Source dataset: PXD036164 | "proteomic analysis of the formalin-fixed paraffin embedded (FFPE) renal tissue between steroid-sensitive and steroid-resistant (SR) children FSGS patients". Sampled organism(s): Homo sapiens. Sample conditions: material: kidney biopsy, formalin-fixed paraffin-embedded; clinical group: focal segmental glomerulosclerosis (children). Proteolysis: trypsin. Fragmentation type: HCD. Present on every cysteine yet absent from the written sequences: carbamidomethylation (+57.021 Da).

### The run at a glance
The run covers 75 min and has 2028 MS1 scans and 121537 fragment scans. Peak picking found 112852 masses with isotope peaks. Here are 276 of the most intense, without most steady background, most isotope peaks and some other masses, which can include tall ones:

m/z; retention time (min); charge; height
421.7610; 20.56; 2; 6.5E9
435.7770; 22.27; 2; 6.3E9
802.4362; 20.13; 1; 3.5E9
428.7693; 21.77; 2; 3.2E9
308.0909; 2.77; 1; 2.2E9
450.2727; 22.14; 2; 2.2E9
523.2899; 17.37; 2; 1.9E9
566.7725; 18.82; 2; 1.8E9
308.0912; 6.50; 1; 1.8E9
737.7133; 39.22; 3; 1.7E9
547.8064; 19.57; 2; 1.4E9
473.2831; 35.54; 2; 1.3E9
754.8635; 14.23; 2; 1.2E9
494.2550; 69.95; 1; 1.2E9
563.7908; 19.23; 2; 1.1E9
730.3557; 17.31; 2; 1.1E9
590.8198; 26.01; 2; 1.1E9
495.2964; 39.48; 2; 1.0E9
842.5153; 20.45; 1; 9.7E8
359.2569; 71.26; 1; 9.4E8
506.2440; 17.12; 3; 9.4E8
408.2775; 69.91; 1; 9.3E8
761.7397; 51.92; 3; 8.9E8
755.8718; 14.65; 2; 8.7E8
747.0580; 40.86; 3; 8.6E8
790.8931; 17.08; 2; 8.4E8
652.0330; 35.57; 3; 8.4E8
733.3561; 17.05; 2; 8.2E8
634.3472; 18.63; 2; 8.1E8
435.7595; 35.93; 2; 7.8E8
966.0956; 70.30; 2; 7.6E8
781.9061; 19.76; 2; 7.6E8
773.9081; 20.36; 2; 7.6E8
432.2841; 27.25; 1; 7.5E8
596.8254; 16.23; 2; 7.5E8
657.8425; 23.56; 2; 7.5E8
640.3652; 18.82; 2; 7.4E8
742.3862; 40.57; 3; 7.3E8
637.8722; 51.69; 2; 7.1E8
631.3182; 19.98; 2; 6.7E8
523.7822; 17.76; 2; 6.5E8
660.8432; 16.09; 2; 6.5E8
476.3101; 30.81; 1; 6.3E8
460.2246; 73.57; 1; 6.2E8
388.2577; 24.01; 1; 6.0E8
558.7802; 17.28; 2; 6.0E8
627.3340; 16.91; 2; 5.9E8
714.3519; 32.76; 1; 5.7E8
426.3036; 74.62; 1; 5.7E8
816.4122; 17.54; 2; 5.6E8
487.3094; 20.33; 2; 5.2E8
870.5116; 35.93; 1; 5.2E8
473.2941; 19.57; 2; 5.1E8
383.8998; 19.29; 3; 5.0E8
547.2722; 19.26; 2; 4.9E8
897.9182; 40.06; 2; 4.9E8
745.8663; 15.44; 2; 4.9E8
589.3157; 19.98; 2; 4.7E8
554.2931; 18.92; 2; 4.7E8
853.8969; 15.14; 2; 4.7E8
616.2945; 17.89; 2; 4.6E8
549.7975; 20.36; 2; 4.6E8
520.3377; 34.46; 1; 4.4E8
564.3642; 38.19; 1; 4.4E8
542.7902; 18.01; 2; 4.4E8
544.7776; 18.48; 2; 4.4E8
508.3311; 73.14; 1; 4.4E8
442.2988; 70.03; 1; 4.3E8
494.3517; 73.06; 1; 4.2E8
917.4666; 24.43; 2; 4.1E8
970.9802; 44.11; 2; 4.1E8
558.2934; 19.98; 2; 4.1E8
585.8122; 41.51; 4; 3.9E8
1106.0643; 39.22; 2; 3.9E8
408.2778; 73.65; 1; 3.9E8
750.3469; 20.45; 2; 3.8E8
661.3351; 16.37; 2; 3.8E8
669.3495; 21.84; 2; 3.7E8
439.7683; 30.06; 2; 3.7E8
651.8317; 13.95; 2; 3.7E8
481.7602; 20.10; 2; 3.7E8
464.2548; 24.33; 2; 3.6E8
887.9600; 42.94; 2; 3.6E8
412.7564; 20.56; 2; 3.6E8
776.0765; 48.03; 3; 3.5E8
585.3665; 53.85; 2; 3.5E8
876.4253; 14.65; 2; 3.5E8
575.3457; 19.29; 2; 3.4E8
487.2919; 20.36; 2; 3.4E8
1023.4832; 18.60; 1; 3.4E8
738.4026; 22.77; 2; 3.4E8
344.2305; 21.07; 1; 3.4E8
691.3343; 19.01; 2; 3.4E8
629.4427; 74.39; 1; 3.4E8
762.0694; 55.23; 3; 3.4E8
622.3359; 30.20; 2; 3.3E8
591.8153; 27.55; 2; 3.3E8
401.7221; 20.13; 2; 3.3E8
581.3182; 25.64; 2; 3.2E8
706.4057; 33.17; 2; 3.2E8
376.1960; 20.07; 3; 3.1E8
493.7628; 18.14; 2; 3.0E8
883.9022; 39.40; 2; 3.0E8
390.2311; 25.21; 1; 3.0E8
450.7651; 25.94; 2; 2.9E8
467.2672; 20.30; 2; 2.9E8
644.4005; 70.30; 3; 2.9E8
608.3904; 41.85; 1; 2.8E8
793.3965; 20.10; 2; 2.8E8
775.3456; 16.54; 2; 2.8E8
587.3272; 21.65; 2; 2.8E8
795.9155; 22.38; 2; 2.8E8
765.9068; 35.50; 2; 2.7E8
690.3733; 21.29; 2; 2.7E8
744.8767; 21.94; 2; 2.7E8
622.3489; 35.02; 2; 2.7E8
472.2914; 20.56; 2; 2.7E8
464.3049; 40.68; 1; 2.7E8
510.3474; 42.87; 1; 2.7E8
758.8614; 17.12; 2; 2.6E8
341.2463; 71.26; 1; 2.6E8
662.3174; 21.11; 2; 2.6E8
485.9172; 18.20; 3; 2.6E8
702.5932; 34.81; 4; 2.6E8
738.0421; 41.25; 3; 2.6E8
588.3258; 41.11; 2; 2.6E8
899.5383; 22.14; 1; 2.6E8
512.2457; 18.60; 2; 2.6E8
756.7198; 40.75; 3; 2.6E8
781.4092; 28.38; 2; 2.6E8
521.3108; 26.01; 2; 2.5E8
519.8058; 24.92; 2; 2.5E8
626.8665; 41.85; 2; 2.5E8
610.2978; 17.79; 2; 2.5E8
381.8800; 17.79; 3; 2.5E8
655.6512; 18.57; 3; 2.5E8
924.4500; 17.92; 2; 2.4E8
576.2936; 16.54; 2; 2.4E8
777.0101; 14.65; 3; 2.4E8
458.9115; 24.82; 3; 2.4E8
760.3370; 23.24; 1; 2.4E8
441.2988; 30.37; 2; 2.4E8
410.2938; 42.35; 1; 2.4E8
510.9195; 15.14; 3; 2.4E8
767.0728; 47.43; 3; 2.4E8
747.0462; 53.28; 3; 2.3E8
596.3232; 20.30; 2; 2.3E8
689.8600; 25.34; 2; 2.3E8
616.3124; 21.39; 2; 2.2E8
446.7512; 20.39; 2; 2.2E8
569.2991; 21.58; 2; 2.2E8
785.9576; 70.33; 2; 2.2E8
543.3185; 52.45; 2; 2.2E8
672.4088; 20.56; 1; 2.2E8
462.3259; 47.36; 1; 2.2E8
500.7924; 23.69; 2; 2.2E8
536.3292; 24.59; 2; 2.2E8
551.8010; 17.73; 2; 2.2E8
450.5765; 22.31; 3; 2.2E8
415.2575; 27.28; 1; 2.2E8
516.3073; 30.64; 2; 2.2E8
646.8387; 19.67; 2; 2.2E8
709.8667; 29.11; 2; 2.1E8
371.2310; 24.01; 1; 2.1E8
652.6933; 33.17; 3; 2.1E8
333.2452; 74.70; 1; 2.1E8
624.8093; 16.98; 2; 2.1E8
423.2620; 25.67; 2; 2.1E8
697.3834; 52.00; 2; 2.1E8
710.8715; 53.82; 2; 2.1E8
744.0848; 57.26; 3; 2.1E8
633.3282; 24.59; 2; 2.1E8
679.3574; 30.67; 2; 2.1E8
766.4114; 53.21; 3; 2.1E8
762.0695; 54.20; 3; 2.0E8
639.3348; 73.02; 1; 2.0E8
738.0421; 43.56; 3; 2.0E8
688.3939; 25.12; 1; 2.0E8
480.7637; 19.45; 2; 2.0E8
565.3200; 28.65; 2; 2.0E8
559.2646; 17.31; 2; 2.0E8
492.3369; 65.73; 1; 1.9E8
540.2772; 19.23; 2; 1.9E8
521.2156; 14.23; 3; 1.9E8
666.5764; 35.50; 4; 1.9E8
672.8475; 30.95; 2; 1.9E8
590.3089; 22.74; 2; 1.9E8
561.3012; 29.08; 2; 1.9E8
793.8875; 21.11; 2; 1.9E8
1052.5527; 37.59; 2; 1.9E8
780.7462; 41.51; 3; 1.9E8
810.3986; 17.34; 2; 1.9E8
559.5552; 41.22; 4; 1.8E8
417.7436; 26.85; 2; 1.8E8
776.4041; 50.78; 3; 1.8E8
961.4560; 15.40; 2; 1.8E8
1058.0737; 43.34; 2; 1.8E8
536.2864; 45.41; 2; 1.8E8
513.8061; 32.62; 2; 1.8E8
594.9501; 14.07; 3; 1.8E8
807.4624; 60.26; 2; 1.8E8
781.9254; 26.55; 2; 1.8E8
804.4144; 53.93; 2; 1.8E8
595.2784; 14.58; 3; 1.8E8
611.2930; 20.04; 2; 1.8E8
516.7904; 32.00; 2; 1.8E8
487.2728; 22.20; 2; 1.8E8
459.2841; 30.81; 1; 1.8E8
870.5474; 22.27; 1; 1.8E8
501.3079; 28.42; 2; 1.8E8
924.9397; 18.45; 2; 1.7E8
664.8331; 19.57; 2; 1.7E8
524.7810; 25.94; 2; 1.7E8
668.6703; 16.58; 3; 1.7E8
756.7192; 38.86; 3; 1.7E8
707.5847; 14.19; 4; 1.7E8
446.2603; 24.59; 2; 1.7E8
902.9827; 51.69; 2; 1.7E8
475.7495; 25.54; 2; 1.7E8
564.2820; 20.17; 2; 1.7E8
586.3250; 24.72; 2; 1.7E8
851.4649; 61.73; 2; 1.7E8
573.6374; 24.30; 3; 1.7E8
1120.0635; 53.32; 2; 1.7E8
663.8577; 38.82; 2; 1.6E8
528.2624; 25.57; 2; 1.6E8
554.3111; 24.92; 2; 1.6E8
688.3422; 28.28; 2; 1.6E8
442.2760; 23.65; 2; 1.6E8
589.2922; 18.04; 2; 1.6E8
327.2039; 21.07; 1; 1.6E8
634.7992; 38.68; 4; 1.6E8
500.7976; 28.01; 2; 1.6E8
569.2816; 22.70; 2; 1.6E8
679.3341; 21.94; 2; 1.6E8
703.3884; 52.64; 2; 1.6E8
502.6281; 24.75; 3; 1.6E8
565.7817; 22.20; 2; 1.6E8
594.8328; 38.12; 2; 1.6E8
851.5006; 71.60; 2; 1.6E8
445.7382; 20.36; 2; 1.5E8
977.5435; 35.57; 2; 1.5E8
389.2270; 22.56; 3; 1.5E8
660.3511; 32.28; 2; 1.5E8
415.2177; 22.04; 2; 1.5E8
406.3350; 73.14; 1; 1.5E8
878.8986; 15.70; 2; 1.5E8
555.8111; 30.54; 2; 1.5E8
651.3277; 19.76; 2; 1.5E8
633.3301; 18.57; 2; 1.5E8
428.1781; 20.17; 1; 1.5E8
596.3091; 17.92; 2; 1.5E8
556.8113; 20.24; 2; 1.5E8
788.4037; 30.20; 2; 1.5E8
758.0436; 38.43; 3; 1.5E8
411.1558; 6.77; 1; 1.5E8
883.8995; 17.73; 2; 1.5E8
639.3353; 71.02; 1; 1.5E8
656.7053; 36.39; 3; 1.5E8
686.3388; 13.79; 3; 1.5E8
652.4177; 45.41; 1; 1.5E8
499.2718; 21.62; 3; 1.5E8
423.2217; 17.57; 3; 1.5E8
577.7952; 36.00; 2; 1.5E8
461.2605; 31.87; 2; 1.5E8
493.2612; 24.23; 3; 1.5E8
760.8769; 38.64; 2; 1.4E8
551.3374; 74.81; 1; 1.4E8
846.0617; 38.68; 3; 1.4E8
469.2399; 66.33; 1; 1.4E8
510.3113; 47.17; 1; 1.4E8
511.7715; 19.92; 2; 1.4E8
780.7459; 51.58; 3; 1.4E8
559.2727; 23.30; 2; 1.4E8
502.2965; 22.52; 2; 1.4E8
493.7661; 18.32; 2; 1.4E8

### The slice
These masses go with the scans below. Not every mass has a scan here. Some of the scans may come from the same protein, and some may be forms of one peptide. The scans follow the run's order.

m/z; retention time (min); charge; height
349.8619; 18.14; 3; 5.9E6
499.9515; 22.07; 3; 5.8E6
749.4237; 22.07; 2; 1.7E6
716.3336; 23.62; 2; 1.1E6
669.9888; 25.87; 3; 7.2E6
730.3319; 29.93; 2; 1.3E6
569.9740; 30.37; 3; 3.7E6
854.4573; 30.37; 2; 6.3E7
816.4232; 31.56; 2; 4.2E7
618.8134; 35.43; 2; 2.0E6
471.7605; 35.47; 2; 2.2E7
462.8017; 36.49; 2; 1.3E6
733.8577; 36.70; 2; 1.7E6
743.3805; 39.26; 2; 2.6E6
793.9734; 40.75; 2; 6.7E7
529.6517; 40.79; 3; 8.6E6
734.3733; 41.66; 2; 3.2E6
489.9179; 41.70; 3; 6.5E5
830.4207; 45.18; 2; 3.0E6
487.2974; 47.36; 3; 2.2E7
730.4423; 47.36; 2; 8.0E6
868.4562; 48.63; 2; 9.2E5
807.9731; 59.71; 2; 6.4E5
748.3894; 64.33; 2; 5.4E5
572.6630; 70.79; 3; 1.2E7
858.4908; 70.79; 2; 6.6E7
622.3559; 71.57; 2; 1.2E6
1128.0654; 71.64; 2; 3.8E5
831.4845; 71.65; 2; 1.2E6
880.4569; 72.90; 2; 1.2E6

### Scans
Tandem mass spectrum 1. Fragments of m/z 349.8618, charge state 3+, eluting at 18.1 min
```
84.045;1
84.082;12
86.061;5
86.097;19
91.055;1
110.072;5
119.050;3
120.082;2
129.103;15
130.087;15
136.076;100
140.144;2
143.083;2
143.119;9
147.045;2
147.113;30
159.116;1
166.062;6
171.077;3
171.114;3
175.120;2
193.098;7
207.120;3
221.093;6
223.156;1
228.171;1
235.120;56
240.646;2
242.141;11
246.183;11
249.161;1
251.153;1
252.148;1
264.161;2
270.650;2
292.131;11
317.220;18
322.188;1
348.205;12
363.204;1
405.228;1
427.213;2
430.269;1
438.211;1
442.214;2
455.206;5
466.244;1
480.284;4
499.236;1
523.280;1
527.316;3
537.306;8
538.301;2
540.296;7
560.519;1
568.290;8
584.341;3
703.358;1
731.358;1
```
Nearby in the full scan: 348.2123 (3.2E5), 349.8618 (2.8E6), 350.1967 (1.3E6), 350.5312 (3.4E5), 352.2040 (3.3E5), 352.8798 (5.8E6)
Interpretation: PHIYGYAVK
Estimated confidence: secure, 99%
From: Thiol S-methyltransferase TMT1A (TMT1A, Q9H8H3)
Interpreted peaks: 84.082 imm(K-NH3) | 86.097 imm(L/I) | 110.072 imm(H) | 129.103 y1-H2O | 130.087 y1-NH3 | 136.076 imm(Y) | 143.119 int(AV-CO) | 147.113 y1 | 159.116 y3^2+ | 171.114 int(AV) | 193.098 int(YG-CO) | 221.093 int(YG) | 223.156 int(HI-CO) | 228.171 y2-H2O | 235.120 b2 | 240.646 y4^2+ | 246.183 y2 | 251.153 int(HI) | 292.131 int(GYA) | 317.220 y3 | 348.205 b3 | 480.284 y4 | 537.306 y5 | 540.296 a5 | 568.290 b5 | 703.358 a6 | 731.358 b6

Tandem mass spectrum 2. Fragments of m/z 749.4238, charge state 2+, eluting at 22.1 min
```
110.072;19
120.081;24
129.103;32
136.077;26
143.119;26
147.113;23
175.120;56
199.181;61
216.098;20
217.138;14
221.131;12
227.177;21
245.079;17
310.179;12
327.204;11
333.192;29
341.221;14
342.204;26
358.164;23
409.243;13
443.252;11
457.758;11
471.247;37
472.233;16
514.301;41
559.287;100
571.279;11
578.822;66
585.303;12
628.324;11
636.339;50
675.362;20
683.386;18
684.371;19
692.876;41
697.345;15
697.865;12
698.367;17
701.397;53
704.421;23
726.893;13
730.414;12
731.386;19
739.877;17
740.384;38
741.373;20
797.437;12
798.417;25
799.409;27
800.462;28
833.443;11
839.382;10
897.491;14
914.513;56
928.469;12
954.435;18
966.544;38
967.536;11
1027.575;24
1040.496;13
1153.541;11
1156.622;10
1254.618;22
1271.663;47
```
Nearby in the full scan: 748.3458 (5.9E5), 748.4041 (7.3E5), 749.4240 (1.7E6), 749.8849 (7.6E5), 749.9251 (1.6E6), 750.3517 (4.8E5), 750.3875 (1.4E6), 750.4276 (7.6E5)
Interpretation: IIDELNVK[Methyl]PEGTR
Estimated confidence: probable, 90%
From: Collagen alpha-3(VI) chain (COL6A3, P12111)
Interpreted peaks: 175.120 y1 | 199.181 a2 | 227.177 b2 | 245.079 int(DE) | 327.204 int(LNV) | 333.192 y3 | 342.204 b3 | 358.164 int(IDE) | 443.252 a4 | 457.758 y8^2+ | 471.247 b4 | 514.301 y9^2+ | 559.287 y5 | 578.822 y10^2+ | 636.339 y11^2+ | 683.386 y6-H2O | 684.371 y6-NH3 | 692.876 y12^2+ | 698.367 b6 | 701.397 y6 | 797.437 b7 | 800.462 y7 | 897.491 y8-NH3 | 914.513 y8 | 1156.622 y10 | 1271.663 y11

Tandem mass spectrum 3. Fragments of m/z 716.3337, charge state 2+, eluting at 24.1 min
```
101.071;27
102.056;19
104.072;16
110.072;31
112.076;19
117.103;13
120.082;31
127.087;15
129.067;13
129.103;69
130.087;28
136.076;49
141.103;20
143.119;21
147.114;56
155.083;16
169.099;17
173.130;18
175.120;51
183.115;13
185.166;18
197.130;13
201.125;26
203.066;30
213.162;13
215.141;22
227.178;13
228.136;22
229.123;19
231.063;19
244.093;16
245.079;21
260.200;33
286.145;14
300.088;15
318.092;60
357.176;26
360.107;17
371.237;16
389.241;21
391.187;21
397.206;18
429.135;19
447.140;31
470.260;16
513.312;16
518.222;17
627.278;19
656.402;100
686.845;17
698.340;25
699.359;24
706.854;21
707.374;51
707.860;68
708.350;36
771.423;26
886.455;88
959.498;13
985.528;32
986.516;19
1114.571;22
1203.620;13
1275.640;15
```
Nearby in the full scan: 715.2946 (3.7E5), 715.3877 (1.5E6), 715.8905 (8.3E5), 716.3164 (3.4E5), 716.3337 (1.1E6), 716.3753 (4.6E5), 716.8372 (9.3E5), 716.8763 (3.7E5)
Interpretation: SDDEVDDPAVELK
Estimated confidence: secure, 99%
From: Collagen alpha-3(VI) chain (COL6A3, P12111)
Interpreted peaks: 102.056 imm(E) | 129.103 y1-H2O | 130.087 y1-NH3 | 147.114 y1 | 203.066 b2 | 260.200 y2 | 300.088 b3-H2O | 318.092 b3 | 360.107 int(DDE) | 371.237 y3-H2O | 389.241 y3 | 429.135 b4-H2O | 447.140 b4 | 656.402 y6 | 771.423 y7 | 886.455 y8 | 985.528 y9 | 1114.571 y10

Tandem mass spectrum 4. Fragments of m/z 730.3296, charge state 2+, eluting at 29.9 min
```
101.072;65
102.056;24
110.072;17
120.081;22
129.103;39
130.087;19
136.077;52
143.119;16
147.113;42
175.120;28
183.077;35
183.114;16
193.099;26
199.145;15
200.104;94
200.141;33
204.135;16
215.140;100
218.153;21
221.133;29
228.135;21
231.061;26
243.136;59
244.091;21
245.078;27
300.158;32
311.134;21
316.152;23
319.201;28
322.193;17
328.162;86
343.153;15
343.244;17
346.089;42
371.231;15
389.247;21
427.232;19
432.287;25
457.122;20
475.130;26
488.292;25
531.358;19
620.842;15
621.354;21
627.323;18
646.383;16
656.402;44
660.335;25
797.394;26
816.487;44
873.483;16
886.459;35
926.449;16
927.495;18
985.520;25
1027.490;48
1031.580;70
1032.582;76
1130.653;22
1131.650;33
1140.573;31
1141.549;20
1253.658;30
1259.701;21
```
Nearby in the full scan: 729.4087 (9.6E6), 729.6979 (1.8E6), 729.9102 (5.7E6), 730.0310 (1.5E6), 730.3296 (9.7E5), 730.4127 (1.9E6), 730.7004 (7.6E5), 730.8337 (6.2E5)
Relative to scan 3, this peptide measures about 27.99 Da heavier. Recurring here: scan 3's y1, y3, y6, y8 and y9. Shifted by that mass: that scan's b2 to 231.061, b3 to 346.089, b4 to 475.130.
Interpretation: [Formyl]-SDDEVDDPAVELK
Estimated confidence: favoured, 75%
Other candidates: S[Formyl]DDEVDDPAVELK [outside chance, 10%]; other [outside chance, 15%]
The site of the modification is ambiguous.
From: Collagen alpha-3(VI) chain (COL6A3, P12111)
Interpreted peaks, taking the likeliest candidate: 102.056 imm(E) | 129.103 y1-H2O | 130.087 y1-NH3 | 147.113 y1 | 231.061 b2 | 346.089 b3 | 371.231 y3-H2O | 389.247 y3 | 457.122 b4-H2O | 475.130 b4 | 656.402 y6 | 886.459 y8 | 985.520 y9

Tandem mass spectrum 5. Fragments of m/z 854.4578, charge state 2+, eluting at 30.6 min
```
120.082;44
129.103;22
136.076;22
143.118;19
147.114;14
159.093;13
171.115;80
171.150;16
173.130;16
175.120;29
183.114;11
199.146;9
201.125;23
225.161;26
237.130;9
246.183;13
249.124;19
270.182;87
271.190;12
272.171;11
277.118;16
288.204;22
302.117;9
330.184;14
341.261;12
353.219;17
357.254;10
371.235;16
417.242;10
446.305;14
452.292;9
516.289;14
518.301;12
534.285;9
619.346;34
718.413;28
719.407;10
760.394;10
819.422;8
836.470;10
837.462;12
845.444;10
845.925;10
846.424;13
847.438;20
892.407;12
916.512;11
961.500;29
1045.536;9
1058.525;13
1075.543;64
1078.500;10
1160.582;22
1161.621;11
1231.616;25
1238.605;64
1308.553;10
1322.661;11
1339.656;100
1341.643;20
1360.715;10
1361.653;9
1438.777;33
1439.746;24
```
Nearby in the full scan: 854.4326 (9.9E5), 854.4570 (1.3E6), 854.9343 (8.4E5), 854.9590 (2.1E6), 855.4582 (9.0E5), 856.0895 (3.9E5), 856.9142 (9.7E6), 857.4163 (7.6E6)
Interpretation: VAVVTYNNEVTTEIR
Estimated confidence: secure, 99%
From: Collagen alpha-3(VI) chain (COL6A3, P12111)
Interpreted peaks: 136.076 imm(Y) | 143.118 a2 | 171.115 b2 | 171.150 int(VV-CO) | 173.130 int(VT-CO) | 175.120 y1 | 183.114 int(VT-H2O) | 199.146 int(VV) | 201.125 int(VT) | 270.182 b3 | 288.204 y2 | 452.292 b5-H2O | 518.301 y4 | 619.346 y5 | 718.413 y6 | 760.394 y13-H2O^2+ | 845.444 precursor-H2O^2+ | 961.500 y8 | 1058.525 y9-NH3 | 1075.543 y9 | 1238.605 y10 | 1339.656 y11

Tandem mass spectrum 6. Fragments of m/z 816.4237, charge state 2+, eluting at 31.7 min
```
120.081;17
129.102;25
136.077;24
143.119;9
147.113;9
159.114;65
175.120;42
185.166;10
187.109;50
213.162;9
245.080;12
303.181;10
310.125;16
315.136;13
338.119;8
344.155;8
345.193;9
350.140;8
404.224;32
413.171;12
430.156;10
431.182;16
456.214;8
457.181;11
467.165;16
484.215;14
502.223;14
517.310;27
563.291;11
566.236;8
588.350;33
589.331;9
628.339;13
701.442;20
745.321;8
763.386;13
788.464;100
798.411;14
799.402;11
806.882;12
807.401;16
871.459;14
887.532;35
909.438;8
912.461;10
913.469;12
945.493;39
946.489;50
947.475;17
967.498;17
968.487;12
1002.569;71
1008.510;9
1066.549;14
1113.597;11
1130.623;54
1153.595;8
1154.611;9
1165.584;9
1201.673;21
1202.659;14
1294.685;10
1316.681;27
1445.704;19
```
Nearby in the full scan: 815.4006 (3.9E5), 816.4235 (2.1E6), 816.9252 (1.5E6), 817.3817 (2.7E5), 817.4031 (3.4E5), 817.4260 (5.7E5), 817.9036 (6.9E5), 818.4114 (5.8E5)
Interpretation: SVEDAQDVSLALTQR
Estimated confidence: secure, 99%
From: Collagen alpha-3(VI) chain (COL6A3, P12111)
Interpreted peaks: 159.114 a2 | 175.120 y1 | 187.109 b2 | 245.080 int(ED) | 303.181 y2 | 404.224 y3 | 413.171 b4-H2O | 431.182 b4 | 484.215 b5-H2O | 502.223 b5 | 517.310 y4 | 588.350 y5 | 701.442 y6 | 788.464 y7 | 807.401 precursor-H2O^2+ | 887.532 y8 | 1002.569 y9 | 1113.597 y10-NH3 | 1130.623 y10 | 1201.673 y11 | 1316.681 y12 | 1445.704 y13

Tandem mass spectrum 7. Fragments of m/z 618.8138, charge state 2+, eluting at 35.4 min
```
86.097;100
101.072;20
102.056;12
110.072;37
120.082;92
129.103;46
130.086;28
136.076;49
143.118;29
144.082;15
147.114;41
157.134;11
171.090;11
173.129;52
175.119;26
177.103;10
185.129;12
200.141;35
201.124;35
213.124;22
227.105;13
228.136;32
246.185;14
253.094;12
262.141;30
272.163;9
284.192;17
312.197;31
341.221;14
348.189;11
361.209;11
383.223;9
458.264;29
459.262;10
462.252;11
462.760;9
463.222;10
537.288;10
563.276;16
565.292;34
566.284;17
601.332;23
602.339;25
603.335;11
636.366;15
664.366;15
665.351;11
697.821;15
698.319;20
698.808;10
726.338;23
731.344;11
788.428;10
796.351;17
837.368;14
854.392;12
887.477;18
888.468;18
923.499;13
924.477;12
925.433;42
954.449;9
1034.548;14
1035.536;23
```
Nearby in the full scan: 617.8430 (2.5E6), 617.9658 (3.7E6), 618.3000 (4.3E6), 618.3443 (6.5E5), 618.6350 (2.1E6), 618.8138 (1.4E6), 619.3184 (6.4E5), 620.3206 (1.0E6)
Interpretation: [Formyl]-IAVAQYSDDVK
Estimated confidence: probable, 85%
Other candidates: other [outside chance, 15%]
From: Collagen alpha-3(VI) chain (COL6A3, P12111)
Interpreted peaks: 86.097 imm(L/I) | 101.072 imm(Q) | 129.103 y1-H2O | 130.086 y1-NH3 | 136.076 imm(Y) | 147.114 y1 | 185.129 a2 | 213.124 b2 | 246.185 y2 | 284.192 a3 | 312.197 b3 | 361.209 y3 | 383.223 b4 | 463.222 y8^2+ | 563.276 y5 | 726.338 y6 | 837.368 y7-NH3 | 854.392 y7 | 925.433 y8

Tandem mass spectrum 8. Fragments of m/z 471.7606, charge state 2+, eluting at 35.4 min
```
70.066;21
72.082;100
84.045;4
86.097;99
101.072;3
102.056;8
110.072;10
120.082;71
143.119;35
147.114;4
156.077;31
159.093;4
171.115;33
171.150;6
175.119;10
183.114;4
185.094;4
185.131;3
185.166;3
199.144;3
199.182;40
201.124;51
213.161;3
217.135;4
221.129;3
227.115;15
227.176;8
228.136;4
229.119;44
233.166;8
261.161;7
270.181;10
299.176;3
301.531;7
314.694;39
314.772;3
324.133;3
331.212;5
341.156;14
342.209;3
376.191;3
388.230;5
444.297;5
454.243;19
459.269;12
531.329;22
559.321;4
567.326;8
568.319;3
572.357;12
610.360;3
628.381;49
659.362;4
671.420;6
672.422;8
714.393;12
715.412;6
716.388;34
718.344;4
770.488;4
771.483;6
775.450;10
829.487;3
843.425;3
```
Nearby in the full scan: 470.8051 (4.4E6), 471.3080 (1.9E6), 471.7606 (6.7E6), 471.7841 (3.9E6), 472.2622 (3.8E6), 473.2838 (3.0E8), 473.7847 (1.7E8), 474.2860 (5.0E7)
Interpretation: VEFLLNAH
Estimated confidence: secure, 99%
From: Collagen alpha-3(VI) chain (COL6A3, P12111)
Interpreted peaks: 72.082 imm(V) | 84.045 imm(E-H2O) | 86.097 imm(L/I) | 102.056 imm(E) | 110.072 imm(H) | 120.082 imm(F) | 156.077 y1 | 199.182 int(LL-CO) | 201.124 a2 | 227.115 y2 | 227.176 int(LL) | 228.136 int(LN) | 229.119 b2 | 233.166 int(FL-CO) | 261.161 int(FL) | 324.133 y3-NH3 | 341.156 y3 | 376.191 b3 | 454.243 y4 | 567.326 y5 | 714.393 y6 | 716.388 b6 | 843.425 y7

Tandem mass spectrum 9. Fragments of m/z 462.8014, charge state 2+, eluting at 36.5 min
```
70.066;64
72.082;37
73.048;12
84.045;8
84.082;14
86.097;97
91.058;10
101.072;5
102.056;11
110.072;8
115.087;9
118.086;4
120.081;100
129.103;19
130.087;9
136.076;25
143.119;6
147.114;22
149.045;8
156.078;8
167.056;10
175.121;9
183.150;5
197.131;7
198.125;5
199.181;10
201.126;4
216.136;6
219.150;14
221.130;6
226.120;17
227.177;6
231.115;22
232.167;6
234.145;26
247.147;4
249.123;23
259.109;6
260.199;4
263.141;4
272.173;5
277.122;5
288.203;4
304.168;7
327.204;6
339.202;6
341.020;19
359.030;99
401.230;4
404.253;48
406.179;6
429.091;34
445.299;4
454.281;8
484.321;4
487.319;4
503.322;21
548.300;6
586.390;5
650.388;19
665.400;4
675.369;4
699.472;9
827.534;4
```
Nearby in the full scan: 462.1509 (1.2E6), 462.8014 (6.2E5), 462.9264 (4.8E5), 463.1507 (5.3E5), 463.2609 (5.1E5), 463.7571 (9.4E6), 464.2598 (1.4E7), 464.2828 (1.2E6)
Interpretation: PQIVNLLK
Estimated confidence: probable, 85%
Other candidates: other [outside chance, 15%]
From: Collagen alpha-3(VI) chain (COL6A3, P12111)
Interpreted peaks: 70.066 imm(P) | 72.082 imm(V) | 84.045 imm(Q-NH3) | 84.082 imm(K-NH3) | 86.097 imm(L/I) | 129.103 y1-H2O | 130.087 y1-NH3 | 147.114 y1 | 198.125 a2 | 226.120 b2 | 260.199 y2 | 327.204 int(IVN) | 339.202 b3 | 454.281 precursor-NH3^2+ | 487.319 y4 | 586.390 y5 | 665.400 b6 | 699.472 y6 | 827.534 y7

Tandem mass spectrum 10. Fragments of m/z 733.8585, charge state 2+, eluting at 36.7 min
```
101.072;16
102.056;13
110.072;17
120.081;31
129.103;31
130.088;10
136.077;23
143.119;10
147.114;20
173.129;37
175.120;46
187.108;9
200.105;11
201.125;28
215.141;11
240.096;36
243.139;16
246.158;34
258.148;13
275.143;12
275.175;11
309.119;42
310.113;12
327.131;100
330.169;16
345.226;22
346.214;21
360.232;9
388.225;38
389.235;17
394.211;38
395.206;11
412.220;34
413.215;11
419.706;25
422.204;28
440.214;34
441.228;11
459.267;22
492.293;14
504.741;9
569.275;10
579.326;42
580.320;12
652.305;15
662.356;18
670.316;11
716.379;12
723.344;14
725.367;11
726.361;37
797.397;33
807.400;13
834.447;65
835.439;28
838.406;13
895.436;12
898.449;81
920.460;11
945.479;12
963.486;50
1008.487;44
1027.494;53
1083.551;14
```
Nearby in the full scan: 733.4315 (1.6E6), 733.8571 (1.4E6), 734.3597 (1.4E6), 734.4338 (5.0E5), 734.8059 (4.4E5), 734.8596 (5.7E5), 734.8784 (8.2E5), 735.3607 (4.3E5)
Interpretation: [Gln->pyro-Glu]-QQSLETAM[Oxidation]SFVAR
Estimated confidence: secure, 99%
From: Collagen alpha-3(VI) chain (COL6A3, P12111)
Interpreted peaks: 101.072 imm(Q) | 102.056 imm(E) | 120.081 imm(F) | 173.129 int(SL-CO) | 175.120 y1 | 201.125 int(SL) | 240.096 b2 | 246.158 y2 | 309.119 b3-H2O | 327.131 b3 | 330.169 int(SLE) | 345.226 y3 | 412.220 a4 | 422.204 b4-H2O | 440.214 b4 | 492.293 y4 | 579.326 y5 | 652.305 b6-H2O | 670.316 b6 | 723.344 b7-H2O | 726.361 y6 | 797.397 y7 | 834.447 y8-CH4SO | 898.449 y8 | 1027.494 y9

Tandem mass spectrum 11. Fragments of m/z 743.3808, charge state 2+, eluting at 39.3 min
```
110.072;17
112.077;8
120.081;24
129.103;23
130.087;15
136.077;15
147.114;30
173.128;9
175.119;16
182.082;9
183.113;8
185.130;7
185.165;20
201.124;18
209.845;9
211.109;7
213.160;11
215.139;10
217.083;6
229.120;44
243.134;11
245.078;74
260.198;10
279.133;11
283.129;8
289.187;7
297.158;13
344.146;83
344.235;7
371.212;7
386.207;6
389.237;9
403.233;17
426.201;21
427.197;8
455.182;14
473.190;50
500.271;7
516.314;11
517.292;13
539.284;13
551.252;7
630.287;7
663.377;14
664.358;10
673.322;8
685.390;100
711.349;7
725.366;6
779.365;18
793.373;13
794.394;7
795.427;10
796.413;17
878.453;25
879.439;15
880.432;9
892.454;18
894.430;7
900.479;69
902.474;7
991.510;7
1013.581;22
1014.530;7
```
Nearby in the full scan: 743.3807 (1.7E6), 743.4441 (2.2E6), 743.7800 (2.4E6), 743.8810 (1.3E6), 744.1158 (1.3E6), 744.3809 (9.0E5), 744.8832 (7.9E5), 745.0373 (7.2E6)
Interpretation: [Formyl]-SLDEISQPAQELK
Estimated confidence: probable, 85%
Other candidates: other [outside chance, 15%]
From: Collagen alpha-3(VI) chain (COL6A3, P12111)
Interpreted peaks: 129.103 y1-H2O | 130.087 y1-NH3 | 147.114 y1 | 201.124 a2 | 211.109 b2-H2O | 215.139 int(EI-CO) | 217.083 int(DE-CO) | 229.120 b2 | 243.134 int(EI) | 245.078 int(DE) | 260.198 y2 | 297.158 int(QPA) | 344.146 b3 | 389.237 y3 | 426.201 int(PAQE) | 455.182 b4-H2O | 473.190 b4 | 500.271 y4-NH3 | 517.292 y4 | 539.284 int(PAQEL) | 685.390 y6 | 795.427 y7-H2O | 796.413 y7-NH3 | 900.479 y8 | 1013.581 y9

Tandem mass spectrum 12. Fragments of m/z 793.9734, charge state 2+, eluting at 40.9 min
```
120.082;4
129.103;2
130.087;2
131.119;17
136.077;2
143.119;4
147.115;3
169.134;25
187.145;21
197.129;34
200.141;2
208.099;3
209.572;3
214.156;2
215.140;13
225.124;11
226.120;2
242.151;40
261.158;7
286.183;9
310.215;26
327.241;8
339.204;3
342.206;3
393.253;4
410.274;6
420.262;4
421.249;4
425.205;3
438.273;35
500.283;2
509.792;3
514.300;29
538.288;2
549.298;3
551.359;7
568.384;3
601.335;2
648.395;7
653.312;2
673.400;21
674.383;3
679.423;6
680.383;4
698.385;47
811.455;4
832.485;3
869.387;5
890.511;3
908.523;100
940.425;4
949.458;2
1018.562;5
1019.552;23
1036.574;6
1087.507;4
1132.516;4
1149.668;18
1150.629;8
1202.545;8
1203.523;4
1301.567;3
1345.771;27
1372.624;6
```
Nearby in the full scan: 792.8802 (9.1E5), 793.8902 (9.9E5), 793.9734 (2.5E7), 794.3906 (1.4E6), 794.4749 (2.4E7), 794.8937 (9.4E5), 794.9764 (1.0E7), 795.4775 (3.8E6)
Interpretation: LQPVLQPLPSPGVGGK
Estimated confidence: secure, 99%
From: Collagen alpha-3(VI) chain (COL6A3, P12111)
Interpreted peaks: 129.103 y1-H2O | 130.087 y1-NH3 | 147.115 y1 | 169.134 int(PV-CO) | 197.129 int(PV) | 214.156 a2 | 225.124 b2-NH3 | 226.120 int(QP) | 242.151 b2 | 261.158 y3 | 310.215 int(PVL) | 339.204 b3 | 420.262 b4-H2O | 421.249 b4-NH3 | 438.273 b4 | 509.792 y11-H2O^2+ | 514.300 y6 | 551.359 b5 | 601.335 y7 | 673.400 y14^2+ | 679.423 b6 | 680.383 y8-H2O | 698.385 y8 | 890.511 y10-H2O | 908.523 y10 | 1018.562 y11-H2O | 1019.552 y11-NH3 | 1036.574 y11 | 1149.668 y12 | 1345.771 y14
Likely also present: TIAVDFASEDIYDK, 2+, precursor 793.89. Ions: 215.140 b2 | 425.205 y3 | 538.288 y4 | 869.387 y7 | 940.425 y8 | 1372.624 y12

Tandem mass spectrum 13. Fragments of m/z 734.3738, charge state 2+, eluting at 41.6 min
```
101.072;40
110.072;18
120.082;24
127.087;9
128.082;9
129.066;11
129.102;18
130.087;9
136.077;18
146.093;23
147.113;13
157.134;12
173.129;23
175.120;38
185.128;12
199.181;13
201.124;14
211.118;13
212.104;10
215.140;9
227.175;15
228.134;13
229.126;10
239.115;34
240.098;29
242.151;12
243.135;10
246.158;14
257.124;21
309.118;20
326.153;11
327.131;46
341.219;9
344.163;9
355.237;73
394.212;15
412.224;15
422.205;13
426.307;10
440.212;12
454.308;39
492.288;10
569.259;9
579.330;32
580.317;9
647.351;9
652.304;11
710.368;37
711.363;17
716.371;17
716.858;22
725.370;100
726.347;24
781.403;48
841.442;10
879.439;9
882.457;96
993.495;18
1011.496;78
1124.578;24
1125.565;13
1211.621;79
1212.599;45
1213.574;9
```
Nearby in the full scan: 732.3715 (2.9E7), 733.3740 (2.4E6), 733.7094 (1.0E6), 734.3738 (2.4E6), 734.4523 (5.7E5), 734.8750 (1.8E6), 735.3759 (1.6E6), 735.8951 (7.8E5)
Against scan 10, this peptide measures about 1.03 Da heavier. Recurring here: scan 10's y1, y2, y4 and y5.
Interpretation: QQSLETAMSFVAR
Estimated confidence: secure, 99%
From: Collagen alpha-3(VI) chain (COL6A3, P12111)
Interpreted peaks: 101.072 a1 | 120.082 imm(F) | 173.129 int(SL-CO) | 175.120 y1 | 201.124 int(SL) | 215.140 int(LE-CO) | 229.126 a2 | 239.115 b2-H2O | 240.098 b2-NH3 | 243.135 int(LE) | 246.158 y2 | 257.124 b2 | 326.153 b3-H2O | 327.131 b3-NH3 | 344.163 b3 | 440.212 b4-NH3 | 492.288 y4 | 569.259 b5-NH3 | 579.330 y5 | 710.368 y6 | 725.370 precursor-H2O^2+ | 781.403 y7 | 882.457 y8 | 993.495 y9-H2O | 1011.496 y9 | 1124.578 y10 | 1211.621 y11

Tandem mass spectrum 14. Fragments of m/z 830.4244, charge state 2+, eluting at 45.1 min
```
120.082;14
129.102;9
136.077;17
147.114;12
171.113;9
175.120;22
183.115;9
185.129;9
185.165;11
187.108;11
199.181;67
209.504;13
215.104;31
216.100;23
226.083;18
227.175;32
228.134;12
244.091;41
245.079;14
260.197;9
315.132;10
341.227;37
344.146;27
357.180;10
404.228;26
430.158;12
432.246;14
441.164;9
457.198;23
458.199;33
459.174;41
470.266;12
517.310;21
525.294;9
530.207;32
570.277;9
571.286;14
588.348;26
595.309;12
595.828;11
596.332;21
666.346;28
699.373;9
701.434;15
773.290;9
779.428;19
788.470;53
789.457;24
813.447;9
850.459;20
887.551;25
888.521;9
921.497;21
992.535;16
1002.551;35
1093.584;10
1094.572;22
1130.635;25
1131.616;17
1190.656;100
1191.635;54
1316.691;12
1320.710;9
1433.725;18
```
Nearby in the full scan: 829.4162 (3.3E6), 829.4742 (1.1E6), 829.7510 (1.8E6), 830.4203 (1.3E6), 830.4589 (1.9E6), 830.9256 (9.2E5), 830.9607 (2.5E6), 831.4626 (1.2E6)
Against scan 6, the neutral mass is about 28.00 Da heavier. Recurring here: scan 6's y3, y4, y5, y6, y7, y9, y10 and y12. Shifted by that mass: that scan's b2 to 215.104, b4 to 459.174.
Interpretation: [Formyl]-SVEDAQDVSLALTQR
Estimated confidence: probable, 85%
Other candidates: other [outside chance, 15%]
From: Collagen alpha-3(VI) chain (COL6A3, P12111)
Interpreted peaks: 175.120 y1 | 187.108 a2 | 215.104 b2 | 315.132 int(DAQ) | 344.146 b3 | 404.228 y3 | 430.158 int(DAQD) | 441.164 b4-H2O | 459.174 b4 | 517.310 y4 | 530.207 b5 | 588.348 y5 | 701.434 y6 | 773.290 b7 | 788.470 y7 | 1002.551 y9 | 1130.635 y10 | 1316.691 y12

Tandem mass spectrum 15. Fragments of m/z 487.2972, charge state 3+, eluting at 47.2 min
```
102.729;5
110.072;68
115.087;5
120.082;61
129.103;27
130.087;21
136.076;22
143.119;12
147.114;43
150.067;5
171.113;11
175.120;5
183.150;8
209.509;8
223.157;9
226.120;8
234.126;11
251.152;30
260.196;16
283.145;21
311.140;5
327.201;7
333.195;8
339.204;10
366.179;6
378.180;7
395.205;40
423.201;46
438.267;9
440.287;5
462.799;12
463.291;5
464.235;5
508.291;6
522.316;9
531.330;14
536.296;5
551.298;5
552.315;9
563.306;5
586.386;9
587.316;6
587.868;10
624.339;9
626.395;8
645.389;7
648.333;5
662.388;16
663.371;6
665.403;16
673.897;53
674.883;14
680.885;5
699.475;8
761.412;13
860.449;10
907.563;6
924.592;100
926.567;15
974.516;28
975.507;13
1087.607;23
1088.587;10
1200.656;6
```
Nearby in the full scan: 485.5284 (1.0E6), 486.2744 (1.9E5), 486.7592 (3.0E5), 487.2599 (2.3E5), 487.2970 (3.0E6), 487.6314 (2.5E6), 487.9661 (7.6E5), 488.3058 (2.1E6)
Against scan 9, the neutral mass is about 535.28 Da heavier. Shared peaks include scan 9's y1, y2, y5 and y6. Shifted by that mass: that scan's b6 to 1200.656 (b11 here).
Interpretation: IGDLHPQIVNLLK
Estimated confidence: secure, 99%
From: Collagen alpha-3(VI) chain (COL6A3, P12111)
Interpreted peaks: 110.072 imm(H) | 129.103 y1-H2O | 130.087 y1-NH3 | 143.119 a2 | 147.114 y1 | 171.113 b2 | 223.157 int(LH-CO) | 226.120 int(PQ) | 251.152 int(LH) | 260.196 y2 | 327.201 int(IVN) | 339.204 int(PQI) | 366.179 int(DLH) | 423.201 int(GDLH) | 440.287 int(IVNL) | 462.799 y8^2+ | 531.330 y9^2+ | 552.315 int(PQIVN) | 586.386 y5 | 587.868 y10^2+ | 645.389 y11^2+ | 665.403 int(PQIVNL) | 673.897 y12^2+ | 699.475 y6 | 907.563 y8-NH3 | 924.592 y8 | 1087.607 b10 | 1200.656 b11

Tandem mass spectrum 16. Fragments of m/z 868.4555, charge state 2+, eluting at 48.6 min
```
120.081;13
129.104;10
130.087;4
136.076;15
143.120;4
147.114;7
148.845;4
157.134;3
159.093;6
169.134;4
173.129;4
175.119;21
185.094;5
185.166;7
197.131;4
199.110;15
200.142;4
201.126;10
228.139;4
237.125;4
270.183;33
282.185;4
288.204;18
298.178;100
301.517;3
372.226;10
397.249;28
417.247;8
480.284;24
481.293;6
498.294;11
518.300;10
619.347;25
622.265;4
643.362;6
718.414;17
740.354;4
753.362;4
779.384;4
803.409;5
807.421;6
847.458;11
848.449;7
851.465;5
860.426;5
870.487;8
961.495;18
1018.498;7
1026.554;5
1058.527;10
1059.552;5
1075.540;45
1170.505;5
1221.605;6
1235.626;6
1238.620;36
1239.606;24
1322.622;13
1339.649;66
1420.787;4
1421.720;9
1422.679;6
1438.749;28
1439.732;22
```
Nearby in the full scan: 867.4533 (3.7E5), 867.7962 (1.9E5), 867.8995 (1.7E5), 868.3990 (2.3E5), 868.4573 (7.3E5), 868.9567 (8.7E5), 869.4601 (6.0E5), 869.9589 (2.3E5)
Against scan 5, this peptide measures about 28.00 Da heavier. Recurring here: scan 5's y2, y4, y5, y6, y8, y9, y10 and y11. Shifted by that mass: that scan's b2 to 199.110, b3 to 298.178.
Interpretation: [Formyl]-VAVVTYNNEVTTEIR
Estimated confidence: probable, 85%
Other candidates: other [outside chance, 15%]
From: Collagen alpha-3(VI) chain (COL6A3, P12111)
Interpreted peaks: 136.076 imm(Y) | 173.129 int(VT-CO) | 175.119 y1 | 199.110 b2 | 201.126 int(VT) | 270.183 a3 | 288.204 y2 | 298.178 b3 | 397.249 b4 | 417.247 y3 | 480.284 b5-H2O | 498.294 b5 | 518.300 y4 | 619.347 y5 | 718.414 y6 | 847.458 y7 | 961.495 y8 | 1018.498 b9 | 1058.527 y9-NH3 | 1075.540 y9 | 1221.605 y10-NH3 | 1238.620 y10 | 1322.622 y11-NH3 | 1339.649 y11 | 1421.720 y12-NH3 | 1438.749 y12

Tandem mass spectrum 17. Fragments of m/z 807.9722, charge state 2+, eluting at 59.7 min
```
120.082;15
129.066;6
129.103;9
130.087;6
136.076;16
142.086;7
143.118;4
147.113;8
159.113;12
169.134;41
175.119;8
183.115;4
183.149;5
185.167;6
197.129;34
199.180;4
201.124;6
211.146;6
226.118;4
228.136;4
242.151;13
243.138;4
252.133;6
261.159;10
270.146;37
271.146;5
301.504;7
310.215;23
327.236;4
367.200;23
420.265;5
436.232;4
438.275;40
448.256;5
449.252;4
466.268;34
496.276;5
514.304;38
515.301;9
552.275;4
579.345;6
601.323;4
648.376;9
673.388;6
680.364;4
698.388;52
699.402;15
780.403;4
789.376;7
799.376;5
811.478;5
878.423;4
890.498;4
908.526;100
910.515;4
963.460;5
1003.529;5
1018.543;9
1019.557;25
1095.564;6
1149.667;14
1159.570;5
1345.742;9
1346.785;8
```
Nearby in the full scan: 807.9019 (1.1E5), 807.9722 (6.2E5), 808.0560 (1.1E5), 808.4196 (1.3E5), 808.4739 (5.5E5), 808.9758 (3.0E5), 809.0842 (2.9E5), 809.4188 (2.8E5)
Relative to scan 12, this peptide measures about 28.00 Da heavier. Recurring here: scan 12's y1, y3, y6, y7, y8, y10, y12 and y14^2+. Moved by the same mass: that scan's b2 to 270.146, b3 to 367.200, b4 to 466.268, b5 to 579.345.
Interpretation: [Formyl]-LQPVLQPLPSPGVGGK
Estimated confidence: probable, 90%
From: Collagen alpha-3(VI) chain (COL6A3, P12111)
Interpreted peaks: 129.103 y1-H2O | 130.087 y1-NH3 | 142.086 b1 | 147.113 y1 | 169.134 int(PV-CO) | 183.149 int(PL-CO) | 197.129 int(PV) | 211.146 int(PL) | 226.118 int(QP) | 242.151 a2 | 252.133 b2-H2O | 261.159 y3 | 270.146 b2 | 310.215 int(PVL) | 367.200 b3 | 438.275 a4 | 448.256 b4-H2O | 466.268 b4 | 514.304 y6 | 579.345 b5 | 601.323 y7 | 673.388 y14^2+ | 680.364 y8-H2O | 698.388 y8 | 811.478 y9 | 890.498 y10-H2O | 908.526 y10 | 1019.557 y11-NH3 | 1149.667 y12

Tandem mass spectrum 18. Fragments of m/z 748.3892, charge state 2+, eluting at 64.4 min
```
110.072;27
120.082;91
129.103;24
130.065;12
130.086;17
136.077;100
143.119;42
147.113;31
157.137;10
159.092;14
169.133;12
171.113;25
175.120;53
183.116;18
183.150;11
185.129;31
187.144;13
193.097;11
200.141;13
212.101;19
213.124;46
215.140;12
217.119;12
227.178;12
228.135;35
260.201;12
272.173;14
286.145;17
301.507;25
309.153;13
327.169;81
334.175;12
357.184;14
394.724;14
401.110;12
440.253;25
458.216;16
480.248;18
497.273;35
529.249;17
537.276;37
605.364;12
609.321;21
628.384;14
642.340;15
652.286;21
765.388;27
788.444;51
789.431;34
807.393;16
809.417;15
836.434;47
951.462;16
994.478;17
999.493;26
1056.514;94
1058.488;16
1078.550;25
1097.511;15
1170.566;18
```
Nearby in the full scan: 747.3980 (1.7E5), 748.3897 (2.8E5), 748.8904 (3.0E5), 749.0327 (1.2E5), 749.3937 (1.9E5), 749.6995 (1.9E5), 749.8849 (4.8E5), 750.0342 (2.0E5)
Interpretation: [Formyl]-ALNLGYALDYAQR
Estimated confidence: probable, 85%
Other candidates: other [outside chance, 15%]
From: Collagen alpha-3(VI) chain (COL6A3, P12111)
Interpreted peaks: 136.077 imm(Y) | 143.119 int(LG-CO) | 171.113 int(LG) | 175.120 y1 | 185.129 a2 | 200.141 int(LN-CO) | 213.124 b2 | 228.135 int(LN) | 309.153 b3-H2O | 327.169 b3 | 334.175 int(LGY) | 357.184 y3-NH3 | 440.253 b4 | 480.248 b5-NH3 | 497.273 b5 | 537.276 y4 | 765.388 y6 | 836.434 y7 | 999.493 y8 | 1056.514 y9

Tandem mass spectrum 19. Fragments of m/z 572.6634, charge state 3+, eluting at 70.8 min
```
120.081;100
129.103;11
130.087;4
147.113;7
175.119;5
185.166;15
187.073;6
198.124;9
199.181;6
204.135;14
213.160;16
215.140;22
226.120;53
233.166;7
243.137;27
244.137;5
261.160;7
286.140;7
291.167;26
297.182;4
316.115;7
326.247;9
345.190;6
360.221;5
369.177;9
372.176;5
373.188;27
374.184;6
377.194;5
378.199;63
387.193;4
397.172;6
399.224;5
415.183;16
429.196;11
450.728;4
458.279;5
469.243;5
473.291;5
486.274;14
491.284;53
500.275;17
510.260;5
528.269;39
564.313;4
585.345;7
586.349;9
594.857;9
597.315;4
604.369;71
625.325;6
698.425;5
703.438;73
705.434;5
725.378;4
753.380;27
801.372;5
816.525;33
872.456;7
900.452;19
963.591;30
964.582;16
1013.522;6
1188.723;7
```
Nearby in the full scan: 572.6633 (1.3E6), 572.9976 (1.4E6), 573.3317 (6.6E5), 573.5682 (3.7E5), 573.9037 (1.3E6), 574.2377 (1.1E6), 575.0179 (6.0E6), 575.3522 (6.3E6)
Interpretation: IEEGVPQFLVLISSGK
Estimated confidence: secure, 99%
From: Collagen alpha-3(VI) chain (COL6A3, P12111)
Interpreted peaks: 120.081 imm(F) | 129.103 y1-H2O | 130.087 y1-NH3 | 147.113 y1 | 185.166 int(LV-CO) | 187.073 int(EG) | 198.124 int(PQ-CO) | 204.135 y2 | 213.160 int(LV) | 215.140 a2 | 226.120 int(PQ) | 233.166 int(FL-CO) | 243.137 b2 | 261.160 int(FL) | 286.140 int(EGV) | 291.167 y3 | 316.115 int(EEG) | 326.247 int(LVL) | 372.176 b3 | 373.188 int(PQF) | 378.199 y4 | 415.183 int(EEGV) | 429.196 b4 | 473.291 y9-H2O^2+ | 486.274 int(PQFL) | 491.284 y5 | 500.275 a5 | 510.260 b5-H2O | 528.269 b5 | 585.345 int(PQFLV) | 594.857 y11^2+ | 604.369 y6 | 625.325 b6 | 698.425 int(PQFLVL) | 703.438 y7 | 753.380 b7 | 816.525 y8 | 872.456 a8 | 900.452 b8 | 963.591 y9 | 1013.522 b9

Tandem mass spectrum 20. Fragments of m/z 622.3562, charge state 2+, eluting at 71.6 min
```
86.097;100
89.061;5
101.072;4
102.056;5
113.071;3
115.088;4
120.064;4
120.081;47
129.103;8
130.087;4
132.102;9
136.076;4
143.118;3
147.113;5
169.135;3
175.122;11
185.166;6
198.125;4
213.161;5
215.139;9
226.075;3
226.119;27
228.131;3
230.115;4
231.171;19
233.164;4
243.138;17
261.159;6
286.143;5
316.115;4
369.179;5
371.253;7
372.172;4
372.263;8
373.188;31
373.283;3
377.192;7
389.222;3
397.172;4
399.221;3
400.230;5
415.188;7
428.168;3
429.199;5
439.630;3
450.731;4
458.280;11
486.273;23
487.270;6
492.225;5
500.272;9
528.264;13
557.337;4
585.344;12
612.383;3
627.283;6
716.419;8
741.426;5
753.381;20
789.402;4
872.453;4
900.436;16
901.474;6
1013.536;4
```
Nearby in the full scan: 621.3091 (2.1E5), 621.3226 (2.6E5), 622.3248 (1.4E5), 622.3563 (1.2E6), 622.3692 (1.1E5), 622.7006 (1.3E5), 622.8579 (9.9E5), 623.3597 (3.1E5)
Against scan 19, the neutral mass is about 472.27 Da lighter. The peaks in common include that scan's b2, b3, b4, b5, b7, b8 and b9. Shifted by that mass: that scan's y6 to 132.102 (y1 here), y7 to 231.171 (y2 here).
Interpretation: IEEGVPQFLVL
Estimated confidence: secure, 99%
From: Collagen alpha-3(VI) chain (COL6A3, P12111)
Interpreted peaks: 86.097 imm(L/I) | 101.072 imm(Q) | 102.056 imm(E) | 120.081 imm(F) | 132.102 y1 | 198.125 int(PQ-CO) | 213.161 y2-H2O | 215.139 a2 | 226.119 int(PQ) | 231.171 y2 | 233.164 int(FL-CO) | 243.138 b2 | 261.159 int(FL) | 316.115 int(EEG) | 372.172 b3 | 373.188 int(PQF) | 389.222 int(QFL) | 429.199 b4 | 486.273 int(PQFL) | 500.272 a5 | 528.264 b5 | 585.344 int(PQFLV) | 753.381 b7 | 872.453 a8 | 900.436 b8 | 1013.536 b9

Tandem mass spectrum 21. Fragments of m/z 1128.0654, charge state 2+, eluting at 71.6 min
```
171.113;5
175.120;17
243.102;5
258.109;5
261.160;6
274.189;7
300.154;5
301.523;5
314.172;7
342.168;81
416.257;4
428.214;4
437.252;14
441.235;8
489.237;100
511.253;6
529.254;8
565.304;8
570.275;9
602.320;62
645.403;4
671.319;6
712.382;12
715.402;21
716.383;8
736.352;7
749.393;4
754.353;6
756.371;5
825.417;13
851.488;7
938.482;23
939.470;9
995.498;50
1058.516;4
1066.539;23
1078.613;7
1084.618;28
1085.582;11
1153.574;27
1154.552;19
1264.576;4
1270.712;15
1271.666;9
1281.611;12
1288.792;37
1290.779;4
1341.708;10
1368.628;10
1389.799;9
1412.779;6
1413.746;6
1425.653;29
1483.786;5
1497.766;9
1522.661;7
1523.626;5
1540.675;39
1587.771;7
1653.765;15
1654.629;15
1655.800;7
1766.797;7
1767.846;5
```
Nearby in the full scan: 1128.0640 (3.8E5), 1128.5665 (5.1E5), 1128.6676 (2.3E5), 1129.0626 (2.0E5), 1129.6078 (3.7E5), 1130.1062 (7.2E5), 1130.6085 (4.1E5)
Interpretation: [Formyl]-DVVFLIDGSQSAGPEFQYVR
Estimated confidence: probable, 90%
From: Collagen alpha-3(VI) chain (COL6A3, P12111)
Interpreted peaks: 175.120 y1 | 243.102 b2 | 261.160 int(FL) | 274.189 y2 | 314.172 a3 | 342.168 b3 | 437.252 y3 | 489.237 b4 | 565.304 y4 | 602.320 b5 | 712.382 y5 | 715.402 b6 | 938.482 y7 | 995.498 y8 | 1066.539 y9 | 1153.574 y10 | 1264.576 y11-NH3 | 1281.611 y11 | 1368.628 y12 | 1425.653 y13 | 1540.675 y14 | 1653.765 y15

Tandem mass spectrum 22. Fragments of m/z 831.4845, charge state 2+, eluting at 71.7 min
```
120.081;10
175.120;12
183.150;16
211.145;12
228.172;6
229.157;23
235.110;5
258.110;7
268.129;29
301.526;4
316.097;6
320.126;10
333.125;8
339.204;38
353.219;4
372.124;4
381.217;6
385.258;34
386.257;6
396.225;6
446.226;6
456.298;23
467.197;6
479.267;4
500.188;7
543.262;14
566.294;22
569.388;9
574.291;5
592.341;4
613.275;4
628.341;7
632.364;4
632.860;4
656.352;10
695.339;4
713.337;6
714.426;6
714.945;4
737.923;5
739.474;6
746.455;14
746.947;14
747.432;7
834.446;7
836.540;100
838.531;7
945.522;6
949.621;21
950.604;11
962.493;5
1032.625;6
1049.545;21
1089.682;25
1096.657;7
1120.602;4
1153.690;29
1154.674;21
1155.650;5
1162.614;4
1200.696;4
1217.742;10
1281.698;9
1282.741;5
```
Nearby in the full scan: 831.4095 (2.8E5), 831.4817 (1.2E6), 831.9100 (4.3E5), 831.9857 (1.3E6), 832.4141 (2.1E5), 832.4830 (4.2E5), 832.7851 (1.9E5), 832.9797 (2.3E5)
Interpretation: [Formyl]-AAPLQGM[Oxidation]LPGLLAPLR
Estimated confidence: probable, 85%
Other candidates: other [outside chance, 15%]
From: Collagen alpha-3(VI) chain (COL6A3, P12111)
Interpreted peaks: 175.120 y1 | 183.150 int(PL-CO) | 211.145 int(PL) | 268.129 b3 | 333.125 int(QGM[Oxidation]) | 339.204 int(PLQ) | 353.219 a4 | 381.217 b4 | 385.258 y3 | 396.225 int(PLQG) | 456.298 y4 | 543.262 int(PLQGM[Oxidation]) | 566.294 b6 | 569.388 y5 | 632.860 y12-NH3^2+ | 656.352 int(PLQGM[Oxidation]L) | 713.337 b7 | 737.923 y14-NH3^2+ | 739.474 y7 | 746.455 y14^2+ | 836.540 y8 | 949.621 y9 | 962.493 b10-H2O | 1089.682 y11-CH4SO | 1096.657 y10 | 1153.690 y11 | 1217.742 y12-CH4SO

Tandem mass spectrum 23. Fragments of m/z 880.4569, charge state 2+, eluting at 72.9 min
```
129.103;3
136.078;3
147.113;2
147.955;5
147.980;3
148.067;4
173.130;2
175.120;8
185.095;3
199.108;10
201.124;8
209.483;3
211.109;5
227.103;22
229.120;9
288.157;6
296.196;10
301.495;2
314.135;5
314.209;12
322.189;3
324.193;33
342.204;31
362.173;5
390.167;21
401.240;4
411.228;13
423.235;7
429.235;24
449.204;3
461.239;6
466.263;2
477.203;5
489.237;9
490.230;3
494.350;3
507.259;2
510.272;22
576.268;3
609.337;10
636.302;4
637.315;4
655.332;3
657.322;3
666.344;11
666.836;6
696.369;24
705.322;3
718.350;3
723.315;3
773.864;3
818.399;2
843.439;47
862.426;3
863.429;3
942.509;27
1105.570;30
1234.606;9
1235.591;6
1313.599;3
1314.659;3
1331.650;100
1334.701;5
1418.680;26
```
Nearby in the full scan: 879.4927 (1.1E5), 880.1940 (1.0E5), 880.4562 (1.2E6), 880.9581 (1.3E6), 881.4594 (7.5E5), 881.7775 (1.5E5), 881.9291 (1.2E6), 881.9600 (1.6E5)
Interpretation: [Formyl]-ISLSPEYVFSVSTFR
Estimated confidence: probable, 85%
Other candidates: other [outside chance, 15%]
From: Collagen alpha-3(VI) chain (COL6A3, P12111)
Interpreted peaks: 136.078 imm(Y) | 175.120 y1 | 185.095 int(SP) | 199.108 int(PE-CO) | 201.124 a2 | 211.109 b2-H2O | 227.103 int(PE) | 229.120 b2 | 288.157 int(SLS) | 314.135 int(SPE) | 314.209 a3 | 322.189 y2 | 324.193 b3-H2O | 342.204 b3 | 390.167 int(PEY) | 401.240 a4 | 411.228 b4-H2O | 423.235 y3 | 429.235 b4 | 477.203 int(SPEY) | 489.237 int(PEYV) | 510.272 y4 | 609.337 y5 | 636.302 int(PEYVF) | 637.315 b6-H2O | 655.332 b6 | 657.322 y11-H2O^2+ | 666.344 y11^2+ | 696.369 y6 | 818.399 b7 | 843.439 y7 | 942.509 y8 | 1105.570 y9 | 1234.606 y10 | 1314.659 y11-NH3 | 1331.650 y11 | 1418.680 y12

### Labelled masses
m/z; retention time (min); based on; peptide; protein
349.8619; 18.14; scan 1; PHIYGYAVK; TMT1A
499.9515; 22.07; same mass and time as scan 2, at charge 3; IIDELNVK[Methyl]PEGTR; COL6A3
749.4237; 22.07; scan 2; IIDELNVK[Methyl]PEGTR; COL6A3
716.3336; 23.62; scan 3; SDDEVDDPAVELK; COL6A3
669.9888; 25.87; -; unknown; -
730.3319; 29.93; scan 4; [Formyl]-SDDEVDDPAVELK (site uncertain); COL6A3
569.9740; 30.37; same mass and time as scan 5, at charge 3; VAVVTYNNEVTTEIR; COL6A3
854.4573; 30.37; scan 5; VAVVTYNNEVTTEIR; COL6A3
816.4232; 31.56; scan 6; SVEDAQDVSLALTQR; COL6A3
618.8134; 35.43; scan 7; [Formyl]-IAVAQYSDDVK; COL6A3
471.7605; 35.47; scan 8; VEFLLNAH; COL6A3
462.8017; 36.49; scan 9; PQIVNLLK; COL6A3
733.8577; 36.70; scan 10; [Gln->pyro-Glu]-QQSLETAM[Oxidation]SFVAR; COL6A3
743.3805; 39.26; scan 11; [Formyl]-SLDEISQPAQELK; COL6A3
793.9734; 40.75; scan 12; LQPVLQPLPSPGVGGK; COL6A3
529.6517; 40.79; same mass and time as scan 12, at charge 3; LQPVLQPLPSPGVGGK; COL6A3
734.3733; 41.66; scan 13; QQSLETAMSFVAR; COL6A3
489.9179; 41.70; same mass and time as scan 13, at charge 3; QQSLETAMSFVAR; COL6A3
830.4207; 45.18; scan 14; [Formyl]-SVEDAQDVSLALTQR; COL6A3
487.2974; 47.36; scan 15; IGDLHPQIVNLLK; COL6A3
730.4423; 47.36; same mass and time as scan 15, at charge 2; IGDLHPQIVNLLK; COL6A3
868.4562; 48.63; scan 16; [Formyl]-VAVVTYNNEVTTEIR; COL6A3
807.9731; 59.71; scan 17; [Formyl]-LQPVLQPLPSPGVGGK; COL6A3
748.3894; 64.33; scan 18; [Formyl]-ALNLGYALDYAQR; COL6A3
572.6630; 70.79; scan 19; IEEGVPQFLVLISSGK; COL6A3
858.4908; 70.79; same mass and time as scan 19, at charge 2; IEEGVPQFLVLISSGK; COL6A3
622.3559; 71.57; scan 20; IEEGVPQFLVL; COL6A3
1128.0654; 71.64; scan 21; [Formyl]-DVVFLIDGSQSAGPEFQYVR; COL6A3
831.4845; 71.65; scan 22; [Formyl]-AAPLQGM[Oxidation]LPGLLAPLR; COL6A3
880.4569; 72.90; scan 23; [Formyl]-ISLSPEYVFSVSTFR; COL6A3

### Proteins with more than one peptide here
- Scans 2, 3, 4, 5, 6, 7, 8, 9, 10, 11, 12, 13, 14, 15, 16, 17, 18, 19, 20, 21, 22 and 23: 17 peptides of Collagen alpha-3(VI) chain (COL6A3, P12111). These scans cover residues 561-573, 610-625, 862-885, 913-925, 1002-1014, 1216-1231, 1233-1252, 1282-1289, 1332-1360, 1381-1395, 1755-1769, 2445-2459 and 2484-2496 of its 3177 residues.